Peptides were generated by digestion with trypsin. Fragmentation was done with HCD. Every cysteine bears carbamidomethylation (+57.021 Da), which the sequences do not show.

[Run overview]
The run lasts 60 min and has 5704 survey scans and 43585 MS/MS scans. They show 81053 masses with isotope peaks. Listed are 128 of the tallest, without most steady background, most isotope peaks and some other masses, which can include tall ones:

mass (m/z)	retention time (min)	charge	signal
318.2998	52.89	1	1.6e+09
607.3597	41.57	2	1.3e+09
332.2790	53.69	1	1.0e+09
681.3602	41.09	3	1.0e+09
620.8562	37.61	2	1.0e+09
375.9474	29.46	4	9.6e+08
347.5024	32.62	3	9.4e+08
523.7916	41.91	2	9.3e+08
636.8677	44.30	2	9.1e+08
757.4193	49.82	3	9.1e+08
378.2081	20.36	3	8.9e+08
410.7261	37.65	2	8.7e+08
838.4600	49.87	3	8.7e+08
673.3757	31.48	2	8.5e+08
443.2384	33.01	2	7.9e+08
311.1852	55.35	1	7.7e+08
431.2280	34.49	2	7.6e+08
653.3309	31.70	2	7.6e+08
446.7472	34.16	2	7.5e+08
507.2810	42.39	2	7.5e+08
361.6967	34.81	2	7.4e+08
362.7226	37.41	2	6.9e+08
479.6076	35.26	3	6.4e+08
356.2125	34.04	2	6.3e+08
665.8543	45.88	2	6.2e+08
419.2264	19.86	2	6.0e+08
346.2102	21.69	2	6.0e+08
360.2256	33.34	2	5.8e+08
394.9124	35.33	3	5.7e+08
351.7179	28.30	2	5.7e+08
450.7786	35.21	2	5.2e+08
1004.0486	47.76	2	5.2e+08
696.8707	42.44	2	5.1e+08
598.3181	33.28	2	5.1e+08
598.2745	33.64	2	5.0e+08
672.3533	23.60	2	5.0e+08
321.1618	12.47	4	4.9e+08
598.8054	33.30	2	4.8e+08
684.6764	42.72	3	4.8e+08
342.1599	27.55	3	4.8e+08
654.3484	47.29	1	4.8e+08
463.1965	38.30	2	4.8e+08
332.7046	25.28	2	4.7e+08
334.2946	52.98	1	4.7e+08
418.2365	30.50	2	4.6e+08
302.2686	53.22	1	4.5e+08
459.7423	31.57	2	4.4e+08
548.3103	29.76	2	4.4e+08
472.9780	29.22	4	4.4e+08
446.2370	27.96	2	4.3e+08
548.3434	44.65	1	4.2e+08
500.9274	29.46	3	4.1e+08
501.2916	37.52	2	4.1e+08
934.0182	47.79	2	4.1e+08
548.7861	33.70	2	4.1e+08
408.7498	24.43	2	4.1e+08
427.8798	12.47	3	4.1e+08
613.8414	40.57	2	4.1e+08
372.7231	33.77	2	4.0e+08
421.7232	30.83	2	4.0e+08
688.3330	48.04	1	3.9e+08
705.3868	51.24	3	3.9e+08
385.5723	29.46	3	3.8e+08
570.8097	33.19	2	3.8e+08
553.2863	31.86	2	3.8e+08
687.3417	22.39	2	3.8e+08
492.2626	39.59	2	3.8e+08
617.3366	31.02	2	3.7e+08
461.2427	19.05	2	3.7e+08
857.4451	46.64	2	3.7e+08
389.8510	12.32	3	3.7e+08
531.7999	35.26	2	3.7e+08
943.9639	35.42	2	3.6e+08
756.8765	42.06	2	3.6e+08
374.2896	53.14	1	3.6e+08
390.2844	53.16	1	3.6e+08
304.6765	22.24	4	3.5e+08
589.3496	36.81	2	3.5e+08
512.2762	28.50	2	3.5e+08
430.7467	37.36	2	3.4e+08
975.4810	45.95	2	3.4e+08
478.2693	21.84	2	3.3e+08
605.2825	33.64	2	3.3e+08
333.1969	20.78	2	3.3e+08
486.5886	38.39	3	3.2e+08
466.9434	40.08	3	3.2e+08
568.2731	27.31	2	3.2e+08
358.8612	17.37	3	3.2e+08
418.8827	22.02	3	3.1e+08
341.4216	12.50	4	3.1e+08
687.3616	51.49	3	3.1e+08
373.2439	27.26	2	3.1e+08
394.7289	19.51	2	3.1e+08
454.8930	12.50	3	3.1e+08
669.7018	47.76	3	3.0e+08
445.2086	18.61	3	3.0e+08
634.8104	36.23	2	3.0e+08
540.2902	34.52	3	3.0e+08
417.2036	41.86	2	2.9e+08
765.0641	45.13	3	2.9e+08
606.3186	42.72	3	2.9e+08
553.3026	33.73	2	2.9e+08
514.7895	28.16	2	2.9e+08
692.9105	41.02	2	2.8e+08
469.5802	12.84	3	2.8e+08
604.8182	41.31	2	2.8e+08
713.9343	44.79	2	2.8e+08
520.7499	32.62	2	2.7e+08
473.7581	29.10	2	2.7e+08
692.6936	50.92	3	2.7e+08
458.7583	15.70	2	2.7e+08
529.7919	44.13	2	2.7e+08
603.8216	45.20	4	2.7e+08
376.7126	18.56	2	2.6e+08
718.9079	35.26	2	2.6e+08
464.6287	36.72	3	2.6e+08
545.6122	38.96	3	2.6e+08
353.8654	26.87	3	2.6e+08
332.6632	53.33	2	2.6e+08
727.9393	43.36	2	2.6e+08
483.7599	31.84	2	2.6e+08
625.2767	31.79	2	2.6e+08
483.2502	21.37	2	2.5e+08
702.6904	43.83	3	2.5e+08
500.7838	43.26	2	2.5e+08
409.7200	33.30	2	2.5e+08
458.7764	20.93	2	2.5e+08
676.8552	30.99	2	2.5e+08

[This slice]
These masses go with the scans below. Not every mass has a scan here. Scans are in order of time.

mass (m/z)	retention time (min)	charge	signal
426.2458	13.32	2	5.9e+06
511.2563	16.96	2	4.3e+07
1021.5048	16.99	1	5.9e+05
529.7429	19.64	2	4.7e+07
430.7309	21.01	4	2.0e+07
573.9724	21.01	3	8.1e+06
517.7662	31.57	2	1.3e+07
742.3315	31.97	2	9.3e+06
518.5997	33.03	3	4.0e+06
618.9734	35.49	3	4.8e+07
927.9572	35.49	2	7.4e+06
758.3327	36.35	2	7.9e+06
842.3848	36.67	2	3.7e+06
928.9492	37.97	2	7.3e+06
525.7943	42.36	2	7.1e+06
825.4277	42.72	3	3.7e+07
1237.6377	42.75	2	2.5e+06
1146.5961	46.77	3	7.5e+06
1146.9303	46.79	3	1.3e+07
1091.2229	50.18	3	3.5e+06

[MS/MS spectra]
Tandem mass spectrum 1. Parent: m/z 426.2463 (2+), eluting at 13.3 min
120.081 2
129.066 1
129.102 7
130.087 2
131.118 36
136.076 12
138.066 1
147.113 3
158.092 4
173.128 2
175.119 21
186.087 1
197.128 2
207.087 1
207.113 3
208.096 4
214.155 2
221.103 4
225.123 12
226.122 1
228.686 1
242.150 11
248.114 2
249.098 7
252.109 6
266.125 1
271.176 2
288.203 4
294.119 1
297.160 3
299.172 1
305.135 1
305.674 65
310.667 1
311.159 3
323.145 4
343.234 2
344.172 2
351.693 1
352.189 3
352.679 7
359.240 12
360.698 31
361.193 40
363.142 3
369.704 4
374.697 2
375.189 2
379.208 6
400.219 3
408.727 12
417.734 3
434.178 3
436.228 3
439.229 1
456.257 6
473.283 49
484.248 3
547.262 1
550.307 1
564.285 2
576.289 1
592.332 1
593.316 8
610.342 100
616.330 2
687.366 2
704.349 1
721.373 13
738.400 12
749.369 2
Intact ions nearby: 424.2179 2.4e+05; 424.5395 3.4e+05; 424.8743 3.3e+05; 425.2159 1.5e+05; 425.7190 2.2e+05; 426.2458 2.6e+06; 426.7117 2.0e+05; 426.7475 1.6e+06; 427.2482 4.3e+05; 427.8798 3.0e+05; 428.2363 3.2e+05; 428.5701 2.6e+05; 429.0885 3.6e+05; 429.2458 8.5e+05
Suggested sequence: LQHNALR
Confidence: very strong, 99%
Peak annotations: y5 (610.342); y5++ (305.674); y4 (473.283); y1 (175.119); y6-NH3 (721.373); y3 (359.240); y6 (738.400); b2-NH3 (225.123); b2 (242.150); y5-NH3 (593.316); internal HN (252.109); b3 (379.208); y4-NH3 (456.257); y2 (288.203); y1-NH3 (158.092); internal HNA (323.145); y6++ (369.704); parent-NH3++ (417.734); internal HNAL (436.228); y5-NH3++ (297.160); y2-NH3 (271.176); a2 (214.155); b5 (564.285); internal QH (266.125); internal NA (186.087); b5-NH3 (547.262); internal NAL (299.172)

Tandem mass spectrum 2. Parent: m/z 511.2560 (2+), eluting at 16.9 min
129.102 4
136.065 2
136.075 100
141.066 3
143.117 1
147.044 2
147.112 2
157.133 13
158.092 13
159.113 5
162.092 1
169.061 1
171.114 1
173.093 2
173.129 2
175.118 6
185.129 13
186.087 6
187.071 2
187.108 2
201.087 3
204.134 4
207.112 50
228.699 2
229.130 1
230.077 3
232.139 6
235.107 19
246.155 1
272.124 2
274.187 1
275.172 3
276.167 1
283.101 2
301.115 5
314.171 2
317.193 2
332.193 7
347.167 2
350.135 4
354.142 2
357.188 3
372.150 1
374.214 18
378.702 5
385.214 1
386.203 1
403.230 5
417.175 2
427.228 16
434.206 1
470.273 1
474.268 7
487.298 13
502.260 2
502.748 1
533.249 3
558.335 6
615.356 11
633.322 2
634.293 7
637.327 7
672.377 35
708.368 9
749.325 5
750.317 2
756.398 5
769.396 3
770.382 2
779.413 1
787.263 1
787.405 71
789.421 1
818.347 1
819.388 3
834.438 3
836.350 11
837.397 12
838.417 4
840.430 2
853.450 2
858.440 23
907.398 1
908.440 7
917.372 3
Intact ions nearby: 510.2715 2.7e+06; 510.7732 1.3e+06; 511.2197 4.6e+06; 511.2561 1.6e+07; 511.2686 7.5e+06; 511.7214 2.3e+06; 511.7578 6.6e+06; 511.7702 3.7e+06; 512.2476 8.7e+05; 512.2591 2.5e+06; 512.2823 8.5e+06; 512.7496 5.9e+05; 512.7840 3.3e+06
Suggested sequence: YADGGAIGAAR
Confidence: very strong, 99%
Peak annotations: Imm-Y (136.075); y9 (787.405); a2 (207.112); y8 (672.377); y10 (858.440); b2 (235.107); y4 (374.214); internal AI-CO (157.133); internal AI (185.129); y5 (487.298); y1-NH3 (158.092); y7 (615.356); y1 (175.118); y6 (558.335); internal GGA (186.087); internal ADGG (301.115); b3 (350.135); internal DGG (230.077); y4-NH3 (357.188); y9-H2O (769.396); y10-H2O (840.430); internal AD (187.071); y3 (317.193); y9-NH3 (770.382); internal IG (171.114); y2-NH3 (229.130); parent-NH3++ (502.748); y5-NH3 (470.273); internal IG-CO (143.117); y2 (246.155)

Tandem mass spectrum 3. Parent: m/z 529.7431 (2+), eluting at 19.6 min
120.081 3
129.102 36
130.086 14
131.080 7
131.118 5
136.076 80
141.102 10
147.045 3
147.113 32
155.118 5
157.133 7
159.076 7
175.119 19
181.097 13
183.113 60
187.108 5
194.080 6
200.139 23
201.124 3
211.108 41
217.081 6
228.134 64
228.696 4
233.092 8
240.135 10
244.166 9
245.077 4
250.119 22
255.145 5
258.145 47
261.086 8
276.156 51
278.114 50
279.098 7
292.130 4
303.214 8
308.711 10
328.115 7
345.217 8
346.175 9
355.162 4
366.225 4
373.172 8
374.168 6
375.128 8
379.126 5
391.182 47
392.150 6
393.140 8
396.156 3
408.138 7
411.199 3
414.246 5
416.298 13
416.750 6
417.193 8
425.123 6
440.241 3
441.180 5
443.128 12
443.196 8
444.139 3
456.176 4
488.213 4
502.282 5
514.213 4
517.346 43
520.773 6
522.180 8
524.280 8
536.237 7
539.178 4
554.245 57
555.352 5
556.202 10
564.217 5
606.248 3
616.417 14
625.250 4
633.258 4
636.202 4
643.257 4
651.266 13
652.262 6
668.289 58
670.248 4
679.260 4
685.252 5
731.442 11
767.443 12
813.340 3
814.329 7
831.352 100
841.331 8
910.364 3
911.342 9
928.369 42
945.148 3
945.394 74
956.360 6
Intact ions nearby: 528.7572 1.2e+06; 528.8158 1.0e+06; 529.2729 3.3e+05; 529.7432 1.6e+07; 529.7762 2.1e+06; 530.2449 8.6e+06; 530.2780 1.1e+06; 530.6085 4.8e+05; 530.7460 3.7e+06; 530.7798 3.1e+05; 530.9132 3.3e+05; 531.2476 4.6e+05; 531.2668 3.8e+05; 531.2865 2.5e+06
Suggested sequence: LNYNYDEK
Confidence: very strong, 99%
Peak annotations: y6 (831.352); Imm-Y (136.076); y7 (945.394); b2 (228.134); y5 (668.289); y4 (554.245); y2 (276.156); internal NY (278.114); y2-H2O (258.145); y3 (391.182); y7-NH3 (928.369); b2-NH3 (211.108); y1-H2O (129.102); y1 (147.113); a2 (200.139); internal NY-CO (250.119); y1-NH3 (130.086); internal YNYD (556.202); y3-H2O (373.172); internal NYD (393.140); internal NYDE (522.180); internal YDE (408.138); y6-NH3 (814.329); internal YD (279.098); y4-H2O (536.237); internal DE-CO (217.081); b3-NH3 (374.168); internal YNY (441.180); internal DE (245.077); b4-NH3 (488.213); y6-H2O (813.340)

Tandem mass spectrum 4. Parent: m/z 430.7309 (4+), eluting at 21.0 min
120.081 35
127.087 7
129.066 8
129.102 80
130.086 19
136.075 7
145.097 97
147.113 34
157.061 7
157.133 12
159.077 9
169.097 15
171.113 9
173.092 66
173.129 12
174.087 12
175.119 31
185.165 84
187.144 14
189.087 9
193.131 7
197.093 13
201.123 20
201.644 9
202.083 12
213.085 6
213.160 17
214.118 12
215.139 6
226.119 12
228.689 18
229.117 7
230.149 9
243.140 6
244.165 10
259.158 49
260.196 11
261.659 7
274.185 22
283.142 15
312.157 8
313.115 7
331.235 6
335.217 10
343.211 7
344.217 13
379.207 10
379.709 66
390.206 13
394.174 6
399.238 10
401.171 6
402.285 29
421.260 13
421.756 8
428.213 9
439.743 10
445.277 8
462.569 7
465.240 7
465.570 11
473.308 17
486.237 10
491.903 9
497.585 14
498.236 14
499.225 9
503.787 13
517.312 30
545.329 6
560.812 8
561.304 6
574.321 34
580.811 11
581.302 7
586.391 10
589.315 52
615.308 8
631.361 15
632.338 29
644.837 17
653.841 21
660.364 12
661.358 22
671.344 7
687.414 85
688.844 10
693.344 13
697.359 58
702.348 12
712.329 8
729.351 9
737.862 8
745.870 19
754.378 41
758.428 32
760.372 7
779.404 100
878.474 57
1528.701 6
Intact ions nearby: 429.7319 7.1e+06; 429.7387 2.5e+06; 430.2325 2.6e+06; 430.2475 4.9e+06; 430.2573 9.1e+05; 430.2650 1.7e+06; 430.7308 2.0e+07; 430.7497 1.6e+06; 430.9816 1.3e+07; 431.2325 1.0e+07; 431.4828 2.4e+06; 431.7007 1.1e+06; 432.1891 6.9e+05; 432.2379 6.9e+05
Suggested sequence: IVNSEGNKVFDDKVR
Confidence: very strong, 99%
Peak annotations: y6 (779.404); a2 (185.165); y12++ (697.359); y7 (878.474); y10++ (589.315); y4++ (259.158); y13++ (754.378); Imm-F (120.081); y1 (175.119); y4 (517.312); y5 (632.338); y3 (402.285); y2 (274.185); y11++ (653.841); y13-NH3++ (745.870); b2 (213.160); y11-H2O++ (644.837); y6++ (390.206); y8++ (503.787); internal VN (214.118); internal NS (202.083); internal NS-CO (174.087); y10-NH3++ (580.811); y12+++ isotope (465.570); y12-NH3++ (688.844); internal GNKV (399.238); y7++ (439.743); y3++ (201.644); y9++ (560.812); y5-NH3 (615.308); y3-NH3++ (193.131); y12+++ (465.240)

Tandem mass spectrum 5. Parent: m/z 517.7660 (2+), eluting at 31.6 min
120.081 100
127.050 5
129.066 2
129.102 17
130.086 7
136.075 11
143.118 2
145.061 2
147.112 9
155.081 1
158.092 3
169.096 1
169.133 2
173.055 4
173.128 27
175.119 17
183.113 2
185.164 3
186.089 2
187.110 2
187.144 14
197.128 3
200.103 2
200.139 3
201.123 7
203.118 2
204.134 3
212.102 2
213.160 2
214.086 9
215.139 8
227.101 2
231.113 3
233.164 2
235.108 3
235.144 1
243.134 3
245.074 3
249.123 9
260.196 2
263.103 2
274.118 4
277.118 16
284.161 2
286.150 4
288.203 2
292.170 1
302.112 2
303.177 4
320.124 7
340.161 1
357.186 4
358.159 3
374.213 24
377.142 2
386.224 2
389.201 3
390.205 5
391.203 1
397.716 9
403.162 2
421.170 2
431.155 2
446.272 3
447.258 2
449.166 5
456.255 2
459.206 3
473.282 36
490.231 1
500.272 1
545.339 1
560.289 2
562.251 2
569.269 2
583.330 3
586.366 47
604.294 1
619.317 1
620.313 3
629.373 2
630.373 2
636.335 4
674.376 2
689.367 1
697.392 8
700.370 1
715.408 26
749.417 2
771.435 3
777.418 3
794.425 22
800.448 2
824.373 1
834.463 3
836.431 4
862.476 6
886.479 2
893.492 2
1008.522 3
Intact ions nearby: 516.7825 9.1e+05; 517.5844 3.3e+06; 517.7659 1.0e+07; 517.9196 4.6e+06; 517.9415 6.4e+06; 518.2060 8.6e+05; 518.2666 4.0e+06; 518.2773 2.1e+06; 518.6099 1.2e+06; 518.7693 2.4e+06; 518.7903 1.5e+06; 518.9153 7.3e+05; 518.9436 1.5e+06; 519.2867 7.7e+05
Suggested sequence: GDFELVAQR
Confidence: strong, 95%
Peak annotations: Imm-F (120.081); y5 (586.366); y4 (473.282); y6 (715.408); y3 (374.213); y1 (175.119); internal FE (277.118); internal FE-CO (249.123); y6-H2O (697.392); internal EL-CO (215.139); b3 (320.124); y7 (862.476); b4 (449.166); y2 (303.177); y2-NH3 (286.150); y3-NH3 (357.186); b2 (173.055); internal DF-CO (235.108); y1-NH3 (158.092); internal EL (243.134); internal LV-CO (185.164); a2 (145.061); internal AQ (200.103); internal DF (263.103); b4-H2O (431.155); y4-NH3 (456.255); a4 (421.170); internal LV (213.160); b3-H2O (302.112); b5 (562.251)

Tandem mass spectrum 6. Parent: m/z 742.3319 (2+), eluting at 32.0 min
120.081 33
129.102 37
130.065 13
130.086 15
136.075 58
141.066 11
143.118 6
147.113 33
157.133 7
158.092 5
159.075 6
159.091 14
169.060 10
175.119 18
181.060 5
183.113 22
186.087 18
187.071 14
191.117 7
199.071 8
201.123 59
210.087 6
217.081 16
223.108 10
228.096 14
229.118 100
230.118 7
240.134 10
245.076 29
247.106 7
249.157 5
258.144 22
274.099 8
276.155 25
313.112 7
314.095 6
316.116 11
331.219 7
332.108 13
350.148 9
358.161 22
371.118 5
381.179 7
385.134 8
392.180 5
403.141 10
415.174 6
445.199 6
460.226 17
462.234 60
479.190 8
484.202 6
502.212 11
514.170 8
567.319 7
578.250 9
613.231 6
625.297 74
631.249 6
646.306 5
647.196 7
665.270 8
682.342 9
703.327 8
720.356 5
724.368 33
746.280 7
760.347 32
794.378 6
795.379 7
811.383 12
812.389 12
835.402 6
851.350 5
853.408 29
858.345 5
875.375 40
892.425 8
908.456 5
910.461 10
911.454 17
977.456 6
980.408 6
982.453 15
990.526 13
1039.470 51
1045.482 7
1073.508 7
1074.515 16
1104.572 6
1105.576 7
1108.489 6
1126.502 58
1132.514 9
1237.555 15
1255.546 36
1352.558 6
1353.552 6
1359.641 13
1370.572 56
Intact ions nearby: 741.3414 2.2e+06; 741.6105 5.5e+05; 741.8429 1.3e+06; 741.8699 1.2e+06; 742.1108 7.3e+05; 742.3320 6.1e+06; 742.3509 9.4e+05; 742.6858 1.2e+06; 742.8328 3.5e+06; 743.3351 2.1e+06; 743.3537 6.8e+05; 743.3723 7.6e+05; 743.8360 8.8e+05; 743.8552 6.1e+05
Suggested sequence: IDESGEEVYWEK
Confidence: very strong, 99%
Peak annotations: b2 (229.118); y4 (625.297); y3 (462.234); a2 (201.123); y9 (1126.502); Imm-Y (136.075); y11 (1370.572); y8 (1039.470); y1-H2O (129.102); y10 (1255.546); y1 (147.113); y5 (724.368); y6 (853.408); internal DE (245.076); y2 (276.155); y2-H2O (258.144); b3 (358.161); internal ES (217.081); y7 (982.453); y1-NH3 (130.086); Imm-W (159.091); internal GE (187.071); internal DES (332.108); b5 (502.212); internal GEE (316.116); internal GE-H2O (169.060); internal YW (350.148); internal ES-H2O (199.071); internal YWE (479.190); y11-NH3 (1353.552); y6-H2O (835.402); b5-H2O (484.202); y11-H2O (1352.558); internal DES-H2O (314.095); internal GE-CO (159.075); y9-H2O (1108.489); internal EVY (392.180)

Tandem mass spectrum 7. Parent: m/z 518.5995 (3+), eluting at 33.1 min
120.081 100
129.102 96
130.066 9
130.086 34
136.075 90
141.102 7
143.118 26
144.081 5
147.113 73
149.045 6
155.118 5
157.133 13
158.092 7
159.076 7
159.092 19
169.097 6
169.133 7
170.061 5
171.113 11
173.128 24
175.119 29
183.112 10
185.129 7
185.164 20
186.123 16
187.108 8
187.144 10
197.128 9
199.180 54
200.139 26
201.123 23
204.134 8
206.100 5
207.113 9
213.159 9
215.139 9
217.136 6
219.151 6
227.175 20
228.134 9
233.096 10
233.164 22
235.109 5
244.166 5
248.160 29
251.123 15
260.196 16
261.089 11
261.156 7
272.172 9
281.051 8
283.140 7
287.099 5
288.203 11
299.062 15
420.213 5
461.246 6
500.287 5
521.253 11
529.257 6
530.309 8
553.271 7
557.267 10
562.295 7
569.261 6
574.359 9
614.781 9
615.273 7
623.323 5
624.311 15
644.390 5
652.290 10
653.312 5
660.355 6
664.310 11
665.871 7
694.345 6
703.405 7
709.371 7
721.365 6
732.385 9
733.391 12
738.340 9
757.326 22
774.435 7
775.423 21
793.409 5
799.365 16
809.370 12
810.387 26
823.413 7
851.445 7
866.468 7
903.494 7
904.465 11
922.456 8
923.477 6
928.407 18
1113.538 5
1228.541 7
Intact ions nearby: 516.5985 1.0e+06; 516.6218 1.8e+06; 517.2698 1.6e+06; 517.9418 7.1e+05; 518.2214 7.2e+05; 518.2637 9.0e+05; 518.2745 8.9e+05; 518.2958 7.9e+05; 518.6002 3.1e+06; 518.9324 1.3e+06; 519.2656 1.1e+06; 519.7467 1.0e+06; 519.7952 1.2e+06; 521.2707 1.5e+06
Suggested sequence: ILVDGKEFMTGDTK
Confidence: very strong, 99%
Peak annotations: Imm-F (120.081); y1-H2O (129.102); y1 (147.113); a2 (199.180); y1-NH3 (130.086); y2 (248.160); b2 (227.175); y8 (928.407); y7 (799.365); y5 (521.253); y12++ (664.310); y10++ (557.267); y6 (652.290); y11++ (614.781); y11 (1228.541); y10 (1113.538); y4 (420.213)

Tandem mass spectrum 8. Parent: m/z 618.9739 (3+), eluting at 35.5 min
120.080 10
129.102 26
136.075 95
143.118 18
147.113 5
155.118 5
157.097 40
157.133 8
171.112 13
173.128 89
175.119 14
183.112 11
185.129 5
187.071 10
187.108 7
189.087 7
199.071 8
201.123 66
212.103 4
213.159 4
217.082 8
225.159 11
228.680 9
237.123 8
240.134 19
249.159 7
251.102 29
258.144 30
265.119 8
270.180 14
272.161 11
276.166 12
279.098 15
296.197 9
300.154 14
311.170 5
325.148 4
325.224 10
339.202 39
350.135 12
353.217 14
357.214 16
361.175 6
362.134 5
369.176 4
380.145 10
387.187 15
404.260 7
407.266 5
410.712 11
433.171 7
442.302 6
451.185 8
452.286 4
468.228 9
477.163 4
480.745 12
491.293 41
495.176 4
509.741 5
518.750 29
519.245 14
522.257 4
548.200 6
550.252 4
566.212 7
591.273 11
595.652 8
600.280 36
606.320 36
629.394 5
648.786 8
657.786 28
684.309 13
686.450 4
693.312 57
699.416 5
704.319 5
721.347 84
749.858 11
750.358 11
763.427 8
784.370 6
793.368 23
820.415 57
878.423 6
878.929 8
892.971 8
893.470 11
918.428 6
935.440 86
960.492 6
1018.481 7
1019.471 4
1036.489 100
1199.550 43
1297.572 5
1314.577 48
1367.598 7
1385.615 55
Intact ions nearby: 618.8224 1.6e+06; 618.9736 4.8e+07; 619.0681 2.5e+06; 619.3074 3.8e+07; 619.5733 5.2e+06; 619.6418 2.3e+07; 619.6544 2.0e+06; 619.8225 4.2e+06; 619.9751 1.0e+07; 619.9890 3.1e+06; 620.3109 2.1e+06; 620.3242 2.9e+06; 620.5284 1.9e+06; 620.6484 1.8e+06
Suggested sequence: VGLSIADM(ox)TDLDDSKTR at M+2
Confidence: very strong, 99%
Peak annotations: y6 (721.347); y4 (491.293); b2 (157.097); b4-H2O (339.202); y5 (606.320); a2 (129.102); b4 (357.214); y1 (175.119); b3 (270.180); y2 (276.166); y3 (404.260); y6++ (361.175); y6-NH3 (704.319); b10 (1019.471); b5-H2O (452.286)

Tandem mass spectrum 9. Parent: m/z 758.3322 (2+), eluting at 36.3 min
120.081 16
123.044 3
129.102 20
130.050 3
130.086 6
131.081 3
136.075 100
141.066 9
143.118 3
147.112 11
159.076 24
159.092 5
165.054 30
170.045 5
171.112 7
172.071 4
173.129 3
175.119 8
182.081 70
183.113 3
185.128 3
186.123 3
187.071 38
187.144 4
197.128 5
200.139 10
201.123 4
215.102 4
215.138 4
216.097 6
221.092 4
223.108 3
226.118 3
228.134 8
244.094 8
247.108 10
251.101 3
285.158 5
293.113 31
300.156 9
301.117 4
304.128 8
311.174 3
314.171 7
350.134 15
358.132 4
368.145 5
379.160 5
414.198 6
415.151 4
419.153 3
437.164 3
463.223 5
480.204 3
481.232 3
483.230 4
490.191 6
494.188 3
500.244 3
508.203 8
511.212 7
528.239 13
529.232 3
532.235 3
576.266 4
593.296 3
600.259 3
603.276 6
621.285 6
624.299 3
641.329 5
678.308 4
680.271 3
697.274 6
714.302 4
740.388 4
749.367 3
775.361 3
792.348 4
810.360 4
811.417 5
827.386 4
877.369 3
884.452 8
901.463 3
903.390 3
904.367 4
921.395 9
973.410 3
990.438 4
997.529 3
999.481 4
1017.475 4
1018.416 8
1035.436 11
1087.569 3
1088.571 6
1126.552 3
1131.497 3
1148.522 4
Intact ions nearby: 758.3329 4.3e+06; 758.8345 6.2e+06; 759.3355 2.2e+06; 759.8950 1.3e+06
Suggested sequence: ASYGELGNENIGEY
Confidence: very strong, 99%
Peak annotations: Imm-Y (136.075); y1 (182.081); internal GE (187.071); y2-H2O (293.113); b2 (159.076); y3-H2O (350.134); b10 (1035.436); internal NI-CO (200.139); b2-H2O (141.066); b9 (921.395); internal GEL (300.156); b10-NH3 (1018.416); b5 (508.203); b3-H2O (304.128); internal NI (228.134); internal NE (244.094); internal LG (171.112); internal NE-CO (216.097); internal ELGN (414.198); b5-H2O (490.191); b6-H2O (603.276); b6 (621.285); y3 (368.145); internal LGN (285.158); b4 (379.160); y4-H2O (463.223); b8 (792.348); internal YG (221.092); internal GN (172.071); b7 (678.308); b9-NH3 (904.367); b11 (1148.522); a2 (131.081); y8-H2O (877.369); a6 (593.296); internal SY-CO (223.108); internal SYGE (437.164); b9-H2O (903.390); internal LG-CO (143.118); b11-NH3 (1131.497); internal SY (251.101); y4 (481.232)

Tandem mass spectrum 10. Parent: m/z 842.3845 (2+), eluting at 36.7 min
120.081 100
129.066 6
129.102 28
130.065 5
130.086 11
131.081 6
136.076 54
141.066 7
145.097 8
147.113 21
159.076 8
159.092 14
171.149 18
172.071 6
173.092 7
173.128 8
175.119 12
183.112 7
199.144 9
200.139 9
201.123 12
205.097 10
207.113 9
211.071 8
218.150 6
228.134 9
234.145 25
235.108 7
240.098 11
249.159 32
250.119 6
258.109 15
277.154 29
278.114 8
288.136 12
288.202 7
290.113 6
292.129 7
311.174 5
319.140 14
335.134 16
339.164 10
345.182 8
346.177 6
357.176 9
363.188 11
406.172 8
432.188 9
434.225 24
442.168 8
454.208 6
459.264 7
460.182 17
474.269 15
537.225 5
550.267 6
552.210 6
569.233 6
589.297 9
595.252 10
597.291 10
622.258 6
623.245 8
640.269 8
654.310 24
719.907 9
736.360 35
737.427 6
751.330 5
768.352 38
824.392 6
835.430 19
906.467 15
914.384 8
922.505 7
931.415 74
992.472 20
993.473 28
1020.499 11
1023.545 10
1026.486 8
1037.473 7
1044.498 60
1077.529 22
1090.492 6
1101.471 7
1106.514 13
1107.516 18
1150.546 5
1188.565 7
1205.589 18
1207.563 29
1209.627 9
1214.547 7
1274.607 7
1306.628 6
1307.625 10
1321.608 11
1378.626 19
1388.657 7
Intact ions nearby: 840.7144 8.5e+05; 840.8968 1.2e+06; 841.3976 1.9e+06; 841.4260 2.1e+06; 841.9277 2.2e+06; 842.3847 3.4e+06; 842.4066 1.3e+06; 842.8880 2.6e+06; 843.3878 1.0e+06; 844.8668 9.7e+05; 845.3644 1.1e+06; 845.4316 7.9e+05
Suggested sequence: ASFGNYIYNGYAESK
Confidence: weak, 50%
Alternatives: ASFGNYLYNGYAESK, weak, 50%
Peak annotations for the first candidate: Imm-F (120.081); y8 (931.415); y9 (1044.498); Imm-Y (136.076); y7 (768.352); internal YI-CO (249.159); internal YI (277.154); y10 (1207.563); y1-H2O (129.102); y2 (234.145); y4 (434.225); y6 (654.310); y1 (147.113); y12 (1378.626); b5-NH3 (460.182); internal GNY (335.134); internal FGN (319.140); b3-H2O (288.136); y3 (363.188); y1-NH3 (130.086); internal FG (205.097); y5 (597.291); internal SF-CO (207.113); b6-NH3 (623.245); y8-NH3 (914.384); b2 (159.076); y9-H2O (1026.486); internal SFGN (406.172); internal NY (278.114); b6 (640.269); b2-H2O (141.066); internal SF (235.108); internal SFG (292.129); internal NY-CO (250.119); a2 (131.081); internal GN (172.071); b6-H2O (622.258); y7-NH3 (751.330)

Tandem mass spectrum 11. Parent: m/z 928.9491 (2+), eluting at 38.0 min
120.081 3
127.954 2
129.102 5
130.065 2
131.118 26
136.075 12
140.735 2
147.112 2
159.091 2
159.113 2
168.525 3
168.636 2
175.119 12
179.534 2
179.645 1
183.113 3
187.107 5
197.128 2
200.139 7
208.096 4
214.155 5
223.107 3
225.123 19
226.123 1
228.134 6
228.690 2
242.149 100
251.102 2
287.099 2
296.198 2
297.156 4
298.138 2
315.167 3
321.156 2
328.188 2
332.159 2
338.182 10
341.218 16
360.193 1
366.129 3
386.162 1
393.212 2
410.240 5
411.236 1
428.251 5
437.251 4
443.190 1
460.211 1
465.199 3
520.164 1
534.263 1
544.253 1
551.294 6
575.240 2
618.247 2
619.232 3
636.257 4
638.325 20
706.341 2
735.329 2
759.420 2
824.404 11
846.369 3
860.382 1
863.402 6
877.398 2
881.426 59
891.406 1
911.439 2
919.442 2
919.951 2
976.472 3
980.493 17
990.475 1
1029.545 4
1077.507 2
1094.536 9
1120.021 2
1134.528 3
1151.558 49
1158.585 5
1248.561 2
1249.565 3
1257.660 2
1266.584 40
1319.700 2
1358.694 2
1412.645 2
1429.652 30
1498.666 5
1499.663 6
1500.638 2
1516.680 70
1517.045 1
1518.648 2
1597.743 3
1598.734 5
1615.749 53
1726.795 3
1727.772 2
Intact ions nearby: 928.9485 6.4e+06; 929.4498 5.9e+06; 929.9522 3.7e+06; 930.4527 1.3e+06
Suggested sequence: IQVSYDGNVGWSNVYR
Confidence: very strong, 99%
Peak annotations: b2 (242.149); y13 (1516.680); y7 (881.426); y14 (1615.749); y10 (1151.558); y11 (1266.584); y12 (1429.652); y5 (638.325); b2-NH3 (225.123); y8 (980.493); b3 (341.218); y1 (175.119); Imm-Y (136.075); y6 (824.404); y2 (338.182); y9 (1094.536); internal QV-CO (200.139); y13-NH3 (1499.663); y4 (551.294); internal QV (228.134); b4-H2O (410.240); y14-NH3 (1598.734); a2 (214.155); internal VS (187.107); y13-H2O (1498.666); b4 (428.251); internal QVS-H2O (297.156); y3 (437.251); internal SY-CO (223.107); y14-H2O (1597.743); internal SYD (366.129); internal QVS (315.167); y11-NH3 (1249.565); y10-NH3 (1134.528); internal VSYD (465.199); y15-NH3 (1726.795); b9 (976.472); internal SY (251.102); Imm-W (159.091); parent-H2O++ (919.951); internal VS-CO (159.113); y2-NH3 (321.156); b6 (706.341); y9-NH3 (1077.507); internal DGN (287.099); b8 (877.398); b8-NH3 (860.382); y4-NH3 (534.263)

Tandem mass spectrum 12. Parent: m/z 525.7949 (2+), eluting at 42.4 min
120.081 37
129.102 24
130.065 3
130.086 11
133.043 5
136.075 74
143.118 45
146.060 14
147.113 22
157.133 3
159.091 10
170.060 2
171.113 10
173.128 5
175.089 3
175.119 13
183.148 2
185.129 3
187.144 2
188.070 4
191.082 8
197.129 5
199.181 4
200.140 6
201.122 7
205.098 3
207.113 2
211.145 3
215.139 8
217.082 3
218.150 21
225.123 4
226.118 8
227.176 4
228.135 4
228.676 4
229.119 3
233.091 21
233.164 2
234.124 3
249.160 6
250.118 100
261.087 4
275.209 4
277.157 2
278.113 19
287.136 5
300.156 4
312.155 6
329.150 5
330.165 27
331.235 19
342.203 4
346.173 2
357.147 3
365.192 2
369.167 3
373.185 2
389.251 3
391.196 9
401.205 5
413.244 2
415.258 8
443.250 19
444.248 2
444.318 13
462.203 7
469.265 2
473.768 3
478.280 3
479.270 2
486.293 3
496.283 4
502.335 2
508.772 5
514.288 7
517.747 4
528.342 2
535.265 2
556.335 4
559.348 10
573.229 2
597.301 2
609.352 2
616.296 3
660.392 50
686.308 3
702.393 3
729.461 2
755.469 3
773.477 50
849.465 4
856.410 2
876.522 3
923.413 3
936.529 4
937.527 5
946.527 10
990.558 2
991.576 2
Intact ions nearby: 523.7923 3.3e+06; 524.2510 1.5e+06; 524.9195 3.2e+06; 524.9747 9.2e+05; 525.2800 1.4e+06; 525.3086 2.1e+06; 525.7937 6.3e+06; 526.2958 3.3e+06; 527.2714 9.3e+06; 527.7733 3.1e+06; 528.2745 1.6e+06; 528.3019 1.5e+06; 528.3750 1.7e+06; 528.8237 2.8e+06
Suggested sequence: NYLTDILAK
Confidence: very strong, 99%
Peak annotations: a2 (250.118); Imm-Y (136.075); y7 (773.477); y6 (660.392); internal LTD (330.165); y1-H2O (129.102); y1 (147.113); y2 (218.150); b2 (278.113); internal LTDI (443.250); y3 (331.235); y4 (444.318); y1-NH3 (130.086); y5 (559.348); b3 (391.196); internal LT (215.139); y2-NH3 (201.122); internal YL-CO (249.160); y2-H2O (200.140); internal LTD-H2O (312.155); internal LT-H2O (197.129); b2-NH3 (261.087); internal IL-CO (199.181); internal DIL (342.203); internal IL (227.176); internal DI (229.119); internal LA (185.129); internal TD (217.082); y7-H2O (755.469); internal LA-CO (157.133); b3-H2O (373.185); internal LT-CO (187.144); internal YL (277.157)

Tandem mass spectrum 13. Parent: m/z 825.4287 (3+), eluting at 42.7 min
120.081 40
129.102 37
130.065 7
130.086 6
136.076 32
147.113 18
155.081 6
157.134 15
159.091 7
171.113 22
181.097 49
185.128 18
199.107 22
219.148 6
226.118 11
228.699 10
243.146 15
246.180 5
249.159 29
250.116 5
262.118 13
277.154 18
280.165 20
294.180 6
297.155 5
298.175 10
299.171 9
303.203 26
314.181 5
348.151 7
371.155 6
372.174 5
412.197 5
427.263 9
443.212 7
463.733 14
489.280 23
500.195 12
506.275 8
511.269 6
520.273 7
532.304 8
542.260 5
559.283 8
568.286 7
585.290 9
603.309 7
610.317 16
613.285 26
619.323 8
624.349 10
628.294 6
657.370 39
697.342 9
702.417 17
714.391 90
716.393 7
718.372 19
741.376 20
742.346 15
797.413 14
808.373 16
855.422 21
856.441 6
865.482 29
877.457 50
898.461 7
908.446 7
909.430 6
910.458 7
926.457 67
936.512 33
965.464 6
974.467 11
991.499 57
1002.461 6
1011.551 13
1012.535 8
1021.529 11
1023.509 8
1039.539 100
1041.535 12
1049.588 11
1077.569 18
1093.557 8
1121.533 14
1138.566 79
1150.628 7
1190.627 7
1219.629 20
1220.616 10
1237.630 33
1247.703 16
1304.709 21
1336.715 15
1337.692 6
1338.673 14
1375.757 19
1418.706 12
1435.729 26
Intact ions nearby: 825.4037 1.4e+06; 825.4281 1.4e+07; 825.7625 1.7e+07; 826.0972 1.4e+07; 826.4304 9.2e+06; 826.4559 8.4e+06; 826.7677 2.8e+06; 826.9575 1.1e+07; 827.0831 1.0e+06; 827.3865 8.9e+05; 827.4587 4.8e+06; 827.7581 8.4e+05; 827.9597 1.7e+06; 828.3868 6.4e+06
Suggested sequence: LANKPSGEELPTVFNYGPAWGVK
Confidence: very strong, 99%
Peak annotations: b10 (1039.539); y7 (714.391); y10 (1138.566); b9 (926.457); y9 (991.499); y8 (877.457); internal PT-H2O (181.097); Imm-F (120.081); y6 (657.370); y1-H2O (129.102); b12 (1237.630); Imm-Y (136.076); y3 (303.203); internal PSGEEL (613.285); y13 (1435.729); y4 (489.280); internal PT (199.107); internal PT-CO (171.113); internal PTV-H2O (280.165); b12-H2O (1219.629); y13++ (718.372); y1 (147.113); b2 (185.128); b12-H2O++ (610.317); internal NK (243.146); a2 (157.134); b13 (1336.715); b9++ (463.733); y10-NH3 (1121.533); y12 (1338.673); b8 (797.413); internal FN (262.118); internal PSGEE (500.195); y13-NH3 (1418.706); internal GPA (226.118); b10-H2O (1021.529); y9-NH3 (974.467); b12-NH3 (1220.616); internal PTV (298.175); b3 (299.171); b4 (427.263); b12++ (619.323); internal PTVFN (559.283); b9-H2O (908.446); a9 (898.461); b10++ (520.273); Imm-W (159.091); y1-NH3 (130.086); internal GP (155.081); b9-NH3 (909.430); b10-H2O++ (511.269); internal PSGE (371.155); internal EEL (372.174); internal GPAW (412.197); y2 (246.180); internal ANK (314.181)

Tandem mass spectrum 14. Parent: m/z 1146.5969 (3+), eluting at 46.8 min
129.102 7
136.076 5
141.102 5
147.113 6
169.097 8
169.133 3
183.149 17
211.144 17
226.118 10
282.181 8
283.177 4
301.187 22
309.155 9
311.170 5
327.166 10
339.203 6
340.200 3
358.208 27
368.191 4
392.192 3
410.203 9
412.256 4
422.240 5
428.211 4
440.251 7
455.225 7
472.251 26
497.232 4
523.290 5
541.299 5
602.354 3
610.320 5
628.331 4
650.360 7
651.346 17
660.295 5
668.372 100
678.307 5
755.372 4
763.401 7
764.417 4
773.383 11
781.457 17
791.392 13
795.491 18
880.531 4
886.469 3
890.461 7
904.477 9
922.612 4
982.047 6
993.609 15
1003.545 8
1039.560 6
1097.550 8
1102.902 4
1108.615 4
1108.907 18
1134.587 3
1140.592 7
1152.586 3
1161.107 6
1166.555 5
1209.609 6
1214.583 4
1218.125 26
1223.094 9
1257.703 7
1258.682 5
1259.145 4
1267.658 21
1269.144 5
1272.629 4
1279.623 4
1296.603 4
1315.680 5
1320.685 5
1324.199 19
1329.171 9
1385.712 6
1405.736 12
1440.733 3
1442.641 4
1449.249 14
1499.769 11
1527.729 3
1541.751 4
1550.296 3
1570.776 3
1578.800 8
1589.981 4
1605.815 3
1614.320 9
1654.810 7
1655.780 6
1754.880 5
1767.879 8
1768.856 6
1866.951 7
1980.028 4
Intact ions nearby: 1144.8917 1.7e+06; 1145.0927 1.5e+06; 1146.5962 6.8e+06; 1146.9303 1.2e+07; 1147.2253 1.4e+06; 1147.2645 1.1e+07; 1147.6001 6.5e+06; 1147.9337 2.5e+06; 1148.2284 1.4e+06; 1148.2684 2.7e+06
Suggested sequence: LPAGTTSYLVNQDDEEDLRLVDLVIPVNGPGK
Confidence: very strong, 98%
Peak annotations: y7 (668.372); y4 (358.208); y22++ (1218.125); y5 (472.251); y3 (301.187); y23++ (1267.658); y24++ (1324.199); y15++ (795.491); y31+++ (1108.907); b2 (211.144); y7-NH3 (651.346); a2 (183.149); y8 (781.457); y10 (993.609); y26++ (1449.249); b8 (791.392); y25++ (1405.736); y27++ (1499.769); b8-H2O (773.383); internal PAG (226.118); internal PAGT (327.166); b9 (904.477); b22++ (1223.094); b24++ (1329.171); y30++ (1614.320); b10 (1003.545); b3 (282.181); internal PA (169.097); y29++ (1578.800); y5-NH3 (455.225); b5 (440.251); parent-H2O+++ (1140.592); y1-H2O (129.102); a8 (763.401); y18++ (982.047); y19++ (1039.560); b25++ (1385.712); b4 (339.203); y1 (147.113); y21++ (1161.107); y22-NH3++ (1209.609); b7-H2O (610.320); b6-H2O (523.290); b5-H2O (422.240); b6 (541.299); internal PA-CO (141.102); Imm-Y (136.076); y24-NH3++ (1315.680); internal PVN (311.170); y15 (1589.981); internal PVNG (368.191); internal PAGTT (428.211); y3-H2O (283.177); b23++ (1279.623); b7 (628.331); y9 (880.531); b22-NH3++ (1214.583); y23-NH3++ (1259.145); a5 (412.256); b9-H2O (886.469); y28++ (1550.296); y30-NH3++ (1605.815); y21-NH3++ (1152.586); y26-NH3++ (1440.733); y4-H2O (340.200)

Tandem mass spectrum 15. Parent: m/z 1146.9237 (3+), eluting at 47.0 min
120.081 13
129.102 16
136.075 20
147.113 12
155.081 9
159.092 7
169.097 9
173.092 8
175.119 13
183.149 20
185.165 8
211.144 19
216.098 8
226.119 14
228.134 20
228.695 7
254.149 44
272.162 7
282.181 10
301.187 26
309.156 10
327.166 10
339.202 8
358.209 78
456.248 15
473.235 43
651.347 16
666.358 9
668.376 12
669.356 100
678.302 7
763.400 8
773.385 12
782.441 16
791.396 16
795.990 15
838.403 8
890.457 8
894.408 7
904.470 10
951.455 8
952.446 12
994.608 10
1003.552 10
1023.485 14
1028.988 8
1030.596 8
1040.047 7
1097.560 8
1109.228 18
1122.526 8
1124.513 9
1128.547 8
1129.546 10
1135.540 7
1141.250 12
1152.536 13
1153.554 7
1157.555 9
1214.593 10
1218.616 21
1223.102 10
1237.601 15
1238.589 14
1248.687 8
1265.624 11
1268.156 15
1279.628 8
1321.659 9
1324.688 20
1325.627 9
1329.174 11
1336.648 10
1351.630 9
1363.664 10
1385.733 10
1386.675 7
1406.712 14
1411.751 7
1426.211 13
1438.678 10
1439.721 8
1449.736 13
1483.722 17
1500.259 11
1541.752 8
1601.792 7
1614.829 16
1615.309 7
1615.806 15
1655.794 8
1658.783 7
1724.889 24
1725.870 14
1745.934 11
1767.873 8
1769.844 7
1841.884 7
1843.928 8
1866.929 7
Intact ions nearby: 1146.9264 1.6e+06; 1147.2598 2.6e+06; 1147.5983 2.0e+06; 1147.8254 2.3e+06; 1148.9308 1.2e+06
Against scan 14, the neutral mass is about 0.98 Da heavier. Shared peaks include scan 14's b10, b22++, b23++, b24++, b25++, y1, y3 and y4. Shifted by that mass, divided by the ion's charge: that scan's y5 to 473.235, y7 to 669.356, y8 to 782.441, y10 to 994.608, y15++ to 795.990.
Suggested sequence: LPAGTTSYLVNQDDEEDLRLVDLVIPVN(deam)GPGK
Confidence: very strong, 99%
Peak annotations: y7 (669.356); y4 (358.209); y5 (473.235); y3 (301.187); y22++ (1218.616); Imm-Y (136.075); y24++ (1324.688); a2 (183.149); b2 (211.144); y31+++ (1109.228); b8 (791.396); y30++ (1614.829); y1-H2O (129.102); y8 (782.441); y23++ (1268.156); y15++ (795.990); internal PAG (226.119); y26++ (1449.736); parent-NH3+++ (1141.250); b8-H2O (773.385); y1 (147.113); b24++ (1329.174); y27++ (1500.259); b10 (1003.552); b22-NH3++ (1214.593); b22++ (1223.102); b25++ (1385.733); b9 (904.470); y10 (994.608); b3 (282.181); internal PAGT (327.166); internal GP (155.081); internal PA (169.097); y20++ (1097.560); b4 (339.202); a8 (763.400); y28-H2O++ (1541.752); b23++ (1279.628); y19++ (1040.047)

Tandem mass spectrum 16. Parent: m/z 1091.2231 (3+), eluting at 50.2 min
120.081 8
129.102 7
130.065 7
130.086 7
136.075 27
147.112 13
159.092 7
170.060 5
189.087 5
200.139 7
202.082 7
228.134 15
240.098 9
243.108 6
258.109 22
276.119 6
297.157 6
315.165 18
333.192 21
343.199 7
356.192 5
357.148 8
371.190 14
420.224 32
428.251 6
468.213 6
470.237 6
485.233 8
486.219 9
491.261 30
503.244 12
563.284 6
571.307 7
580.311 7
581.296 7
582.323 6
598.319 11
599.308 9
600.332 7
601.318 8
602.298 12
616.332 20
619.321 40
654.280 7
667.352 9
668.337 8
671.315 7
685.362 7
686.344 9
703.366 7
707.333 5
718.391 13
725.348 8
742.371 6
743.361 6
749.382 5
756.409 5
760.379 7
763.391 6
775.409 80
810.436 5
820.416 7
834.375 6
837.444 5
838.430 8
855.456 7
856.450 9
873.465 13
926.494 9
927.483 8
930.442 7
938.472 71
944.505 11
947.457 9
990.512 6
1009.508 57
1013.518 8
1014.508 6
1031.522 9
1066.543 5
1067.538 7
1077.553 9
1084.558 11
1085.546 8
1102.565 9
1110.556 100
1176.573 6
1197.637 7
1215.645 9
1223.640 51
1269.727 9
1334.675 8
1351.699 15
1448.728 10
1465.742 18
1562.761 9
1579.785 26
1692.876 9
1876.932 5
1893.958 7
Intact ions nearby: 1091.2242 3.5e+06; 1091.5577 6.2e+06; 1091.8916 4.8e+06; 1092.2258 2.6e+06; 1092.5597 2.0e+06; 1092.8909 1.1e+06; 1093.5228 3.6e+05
Suggested sequence: STSLNLSGLASALYSNLNNQLTAYGVQASWK
Confidence: very strong, 99%
Peak annotations: y10 (1110.556); y7 (775.409); y8 (938.472); y9 (1009.508); y11 (1223.640); y5 (619.321); y3 (420.224); y4 (491.261); Imm-Y (136.075); b16 (1579.785); b3-H2O (258.109); y2 (333.192); b6 (616.332); internal SLN (315.165); b15 (1465.742); internal LN (228.134); y12 (1351.699); b4-H2O (371.190); y6 (718.391); y1 (147.112); b9 (873.465); y5-NH3 (602.298); b5 (503.244); b12-H2O (1084.558); b10 (944.505); b6-H2O (598.319); b15-NH3 (1448.728); b6-NH3 (599.308); b13 (1215.645); b5-NH3 (486.219); b16-NH3 (1562.761); b9-NH3 (856.450); y12-H2O++ (667.352); b10-H2O (926.494); b11 (1031.522); b17 (1692.876); b7-NH3 (686.344); b12 (1102.565); y19++ (1085.546); y15-NH3++ (838.430); internal NNQ (357.148); b11-H2O (1013.518); b5-H2O (485.233); b10-NH3 (927.483); y12-NH3 (1334.675); b9-H2O (855.456); y1-H2O (129.102); b7 (703.366); y1-NH3 (130.086); b13-H2O (1197.637); internal QLT (343.199); internal SN (202.082); y17 (1893.958); internal LN-CO (200.139); b8 (760.379); Imm-W (159.092); b8-H2O (742.371); internal LNNQ (470.237); internal NQ (243.108); b3 (276.119); b11-NH3 (1014.508); internal SLNL (428.251); b8-NH3 (743.361); internal SLN-H2O (297.157); y17-NH3 (1876.932); b2 (189.087); internal NQL (356.192)

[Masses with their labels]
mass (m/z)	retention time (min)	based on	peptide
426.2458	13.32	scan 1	LQHNALR
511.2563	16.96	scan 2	YADGGAIGAAR
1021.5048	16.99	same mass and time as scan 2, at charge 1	YADGGAIGAAR
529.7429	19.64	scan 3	LNYNYDEK
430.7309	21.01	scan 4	IVNSEGNKVFDDKVR
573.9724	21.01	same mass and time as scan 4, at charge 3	IVNSEGNKVFDDKVR
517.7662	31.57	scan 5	GDFELVAQR
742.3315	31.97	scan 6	IDESGEEVYWEK
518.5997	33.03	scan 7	ILVDGKEFMTGDTK
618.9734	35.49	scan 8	VGLSIADM(ox)TDLDDSKTR at M+2
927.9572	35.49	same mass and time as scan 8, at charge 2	VGLSIADM(ox)TDLDDSKTR at M+2
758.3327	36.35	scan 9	ASYGELGNENIGEY
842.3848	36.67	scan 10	ASFGNYIYNGYAESK (I or L uncertain)
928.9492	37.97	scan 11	IQVSYDGNVGWSNVYR
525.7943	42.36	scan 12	NYLTDILAK
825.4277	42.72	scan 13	LANKPSGEELPTVFNYGPAWGVK
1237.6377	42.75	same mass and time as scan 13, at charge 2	LANKPSGEELPTVFNYGPAWGVK
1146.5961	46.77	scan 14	LPAGTTSYLVNQDDEEDLRLVDLVIPVNGPGK
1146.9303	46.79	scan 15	LPAGTTSYLVNQDDEEDLRLVDLVIPVN(deam)GPGK
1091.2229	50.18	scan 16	STSLNLSGLASALYSNLNNQLTAYGVQASWK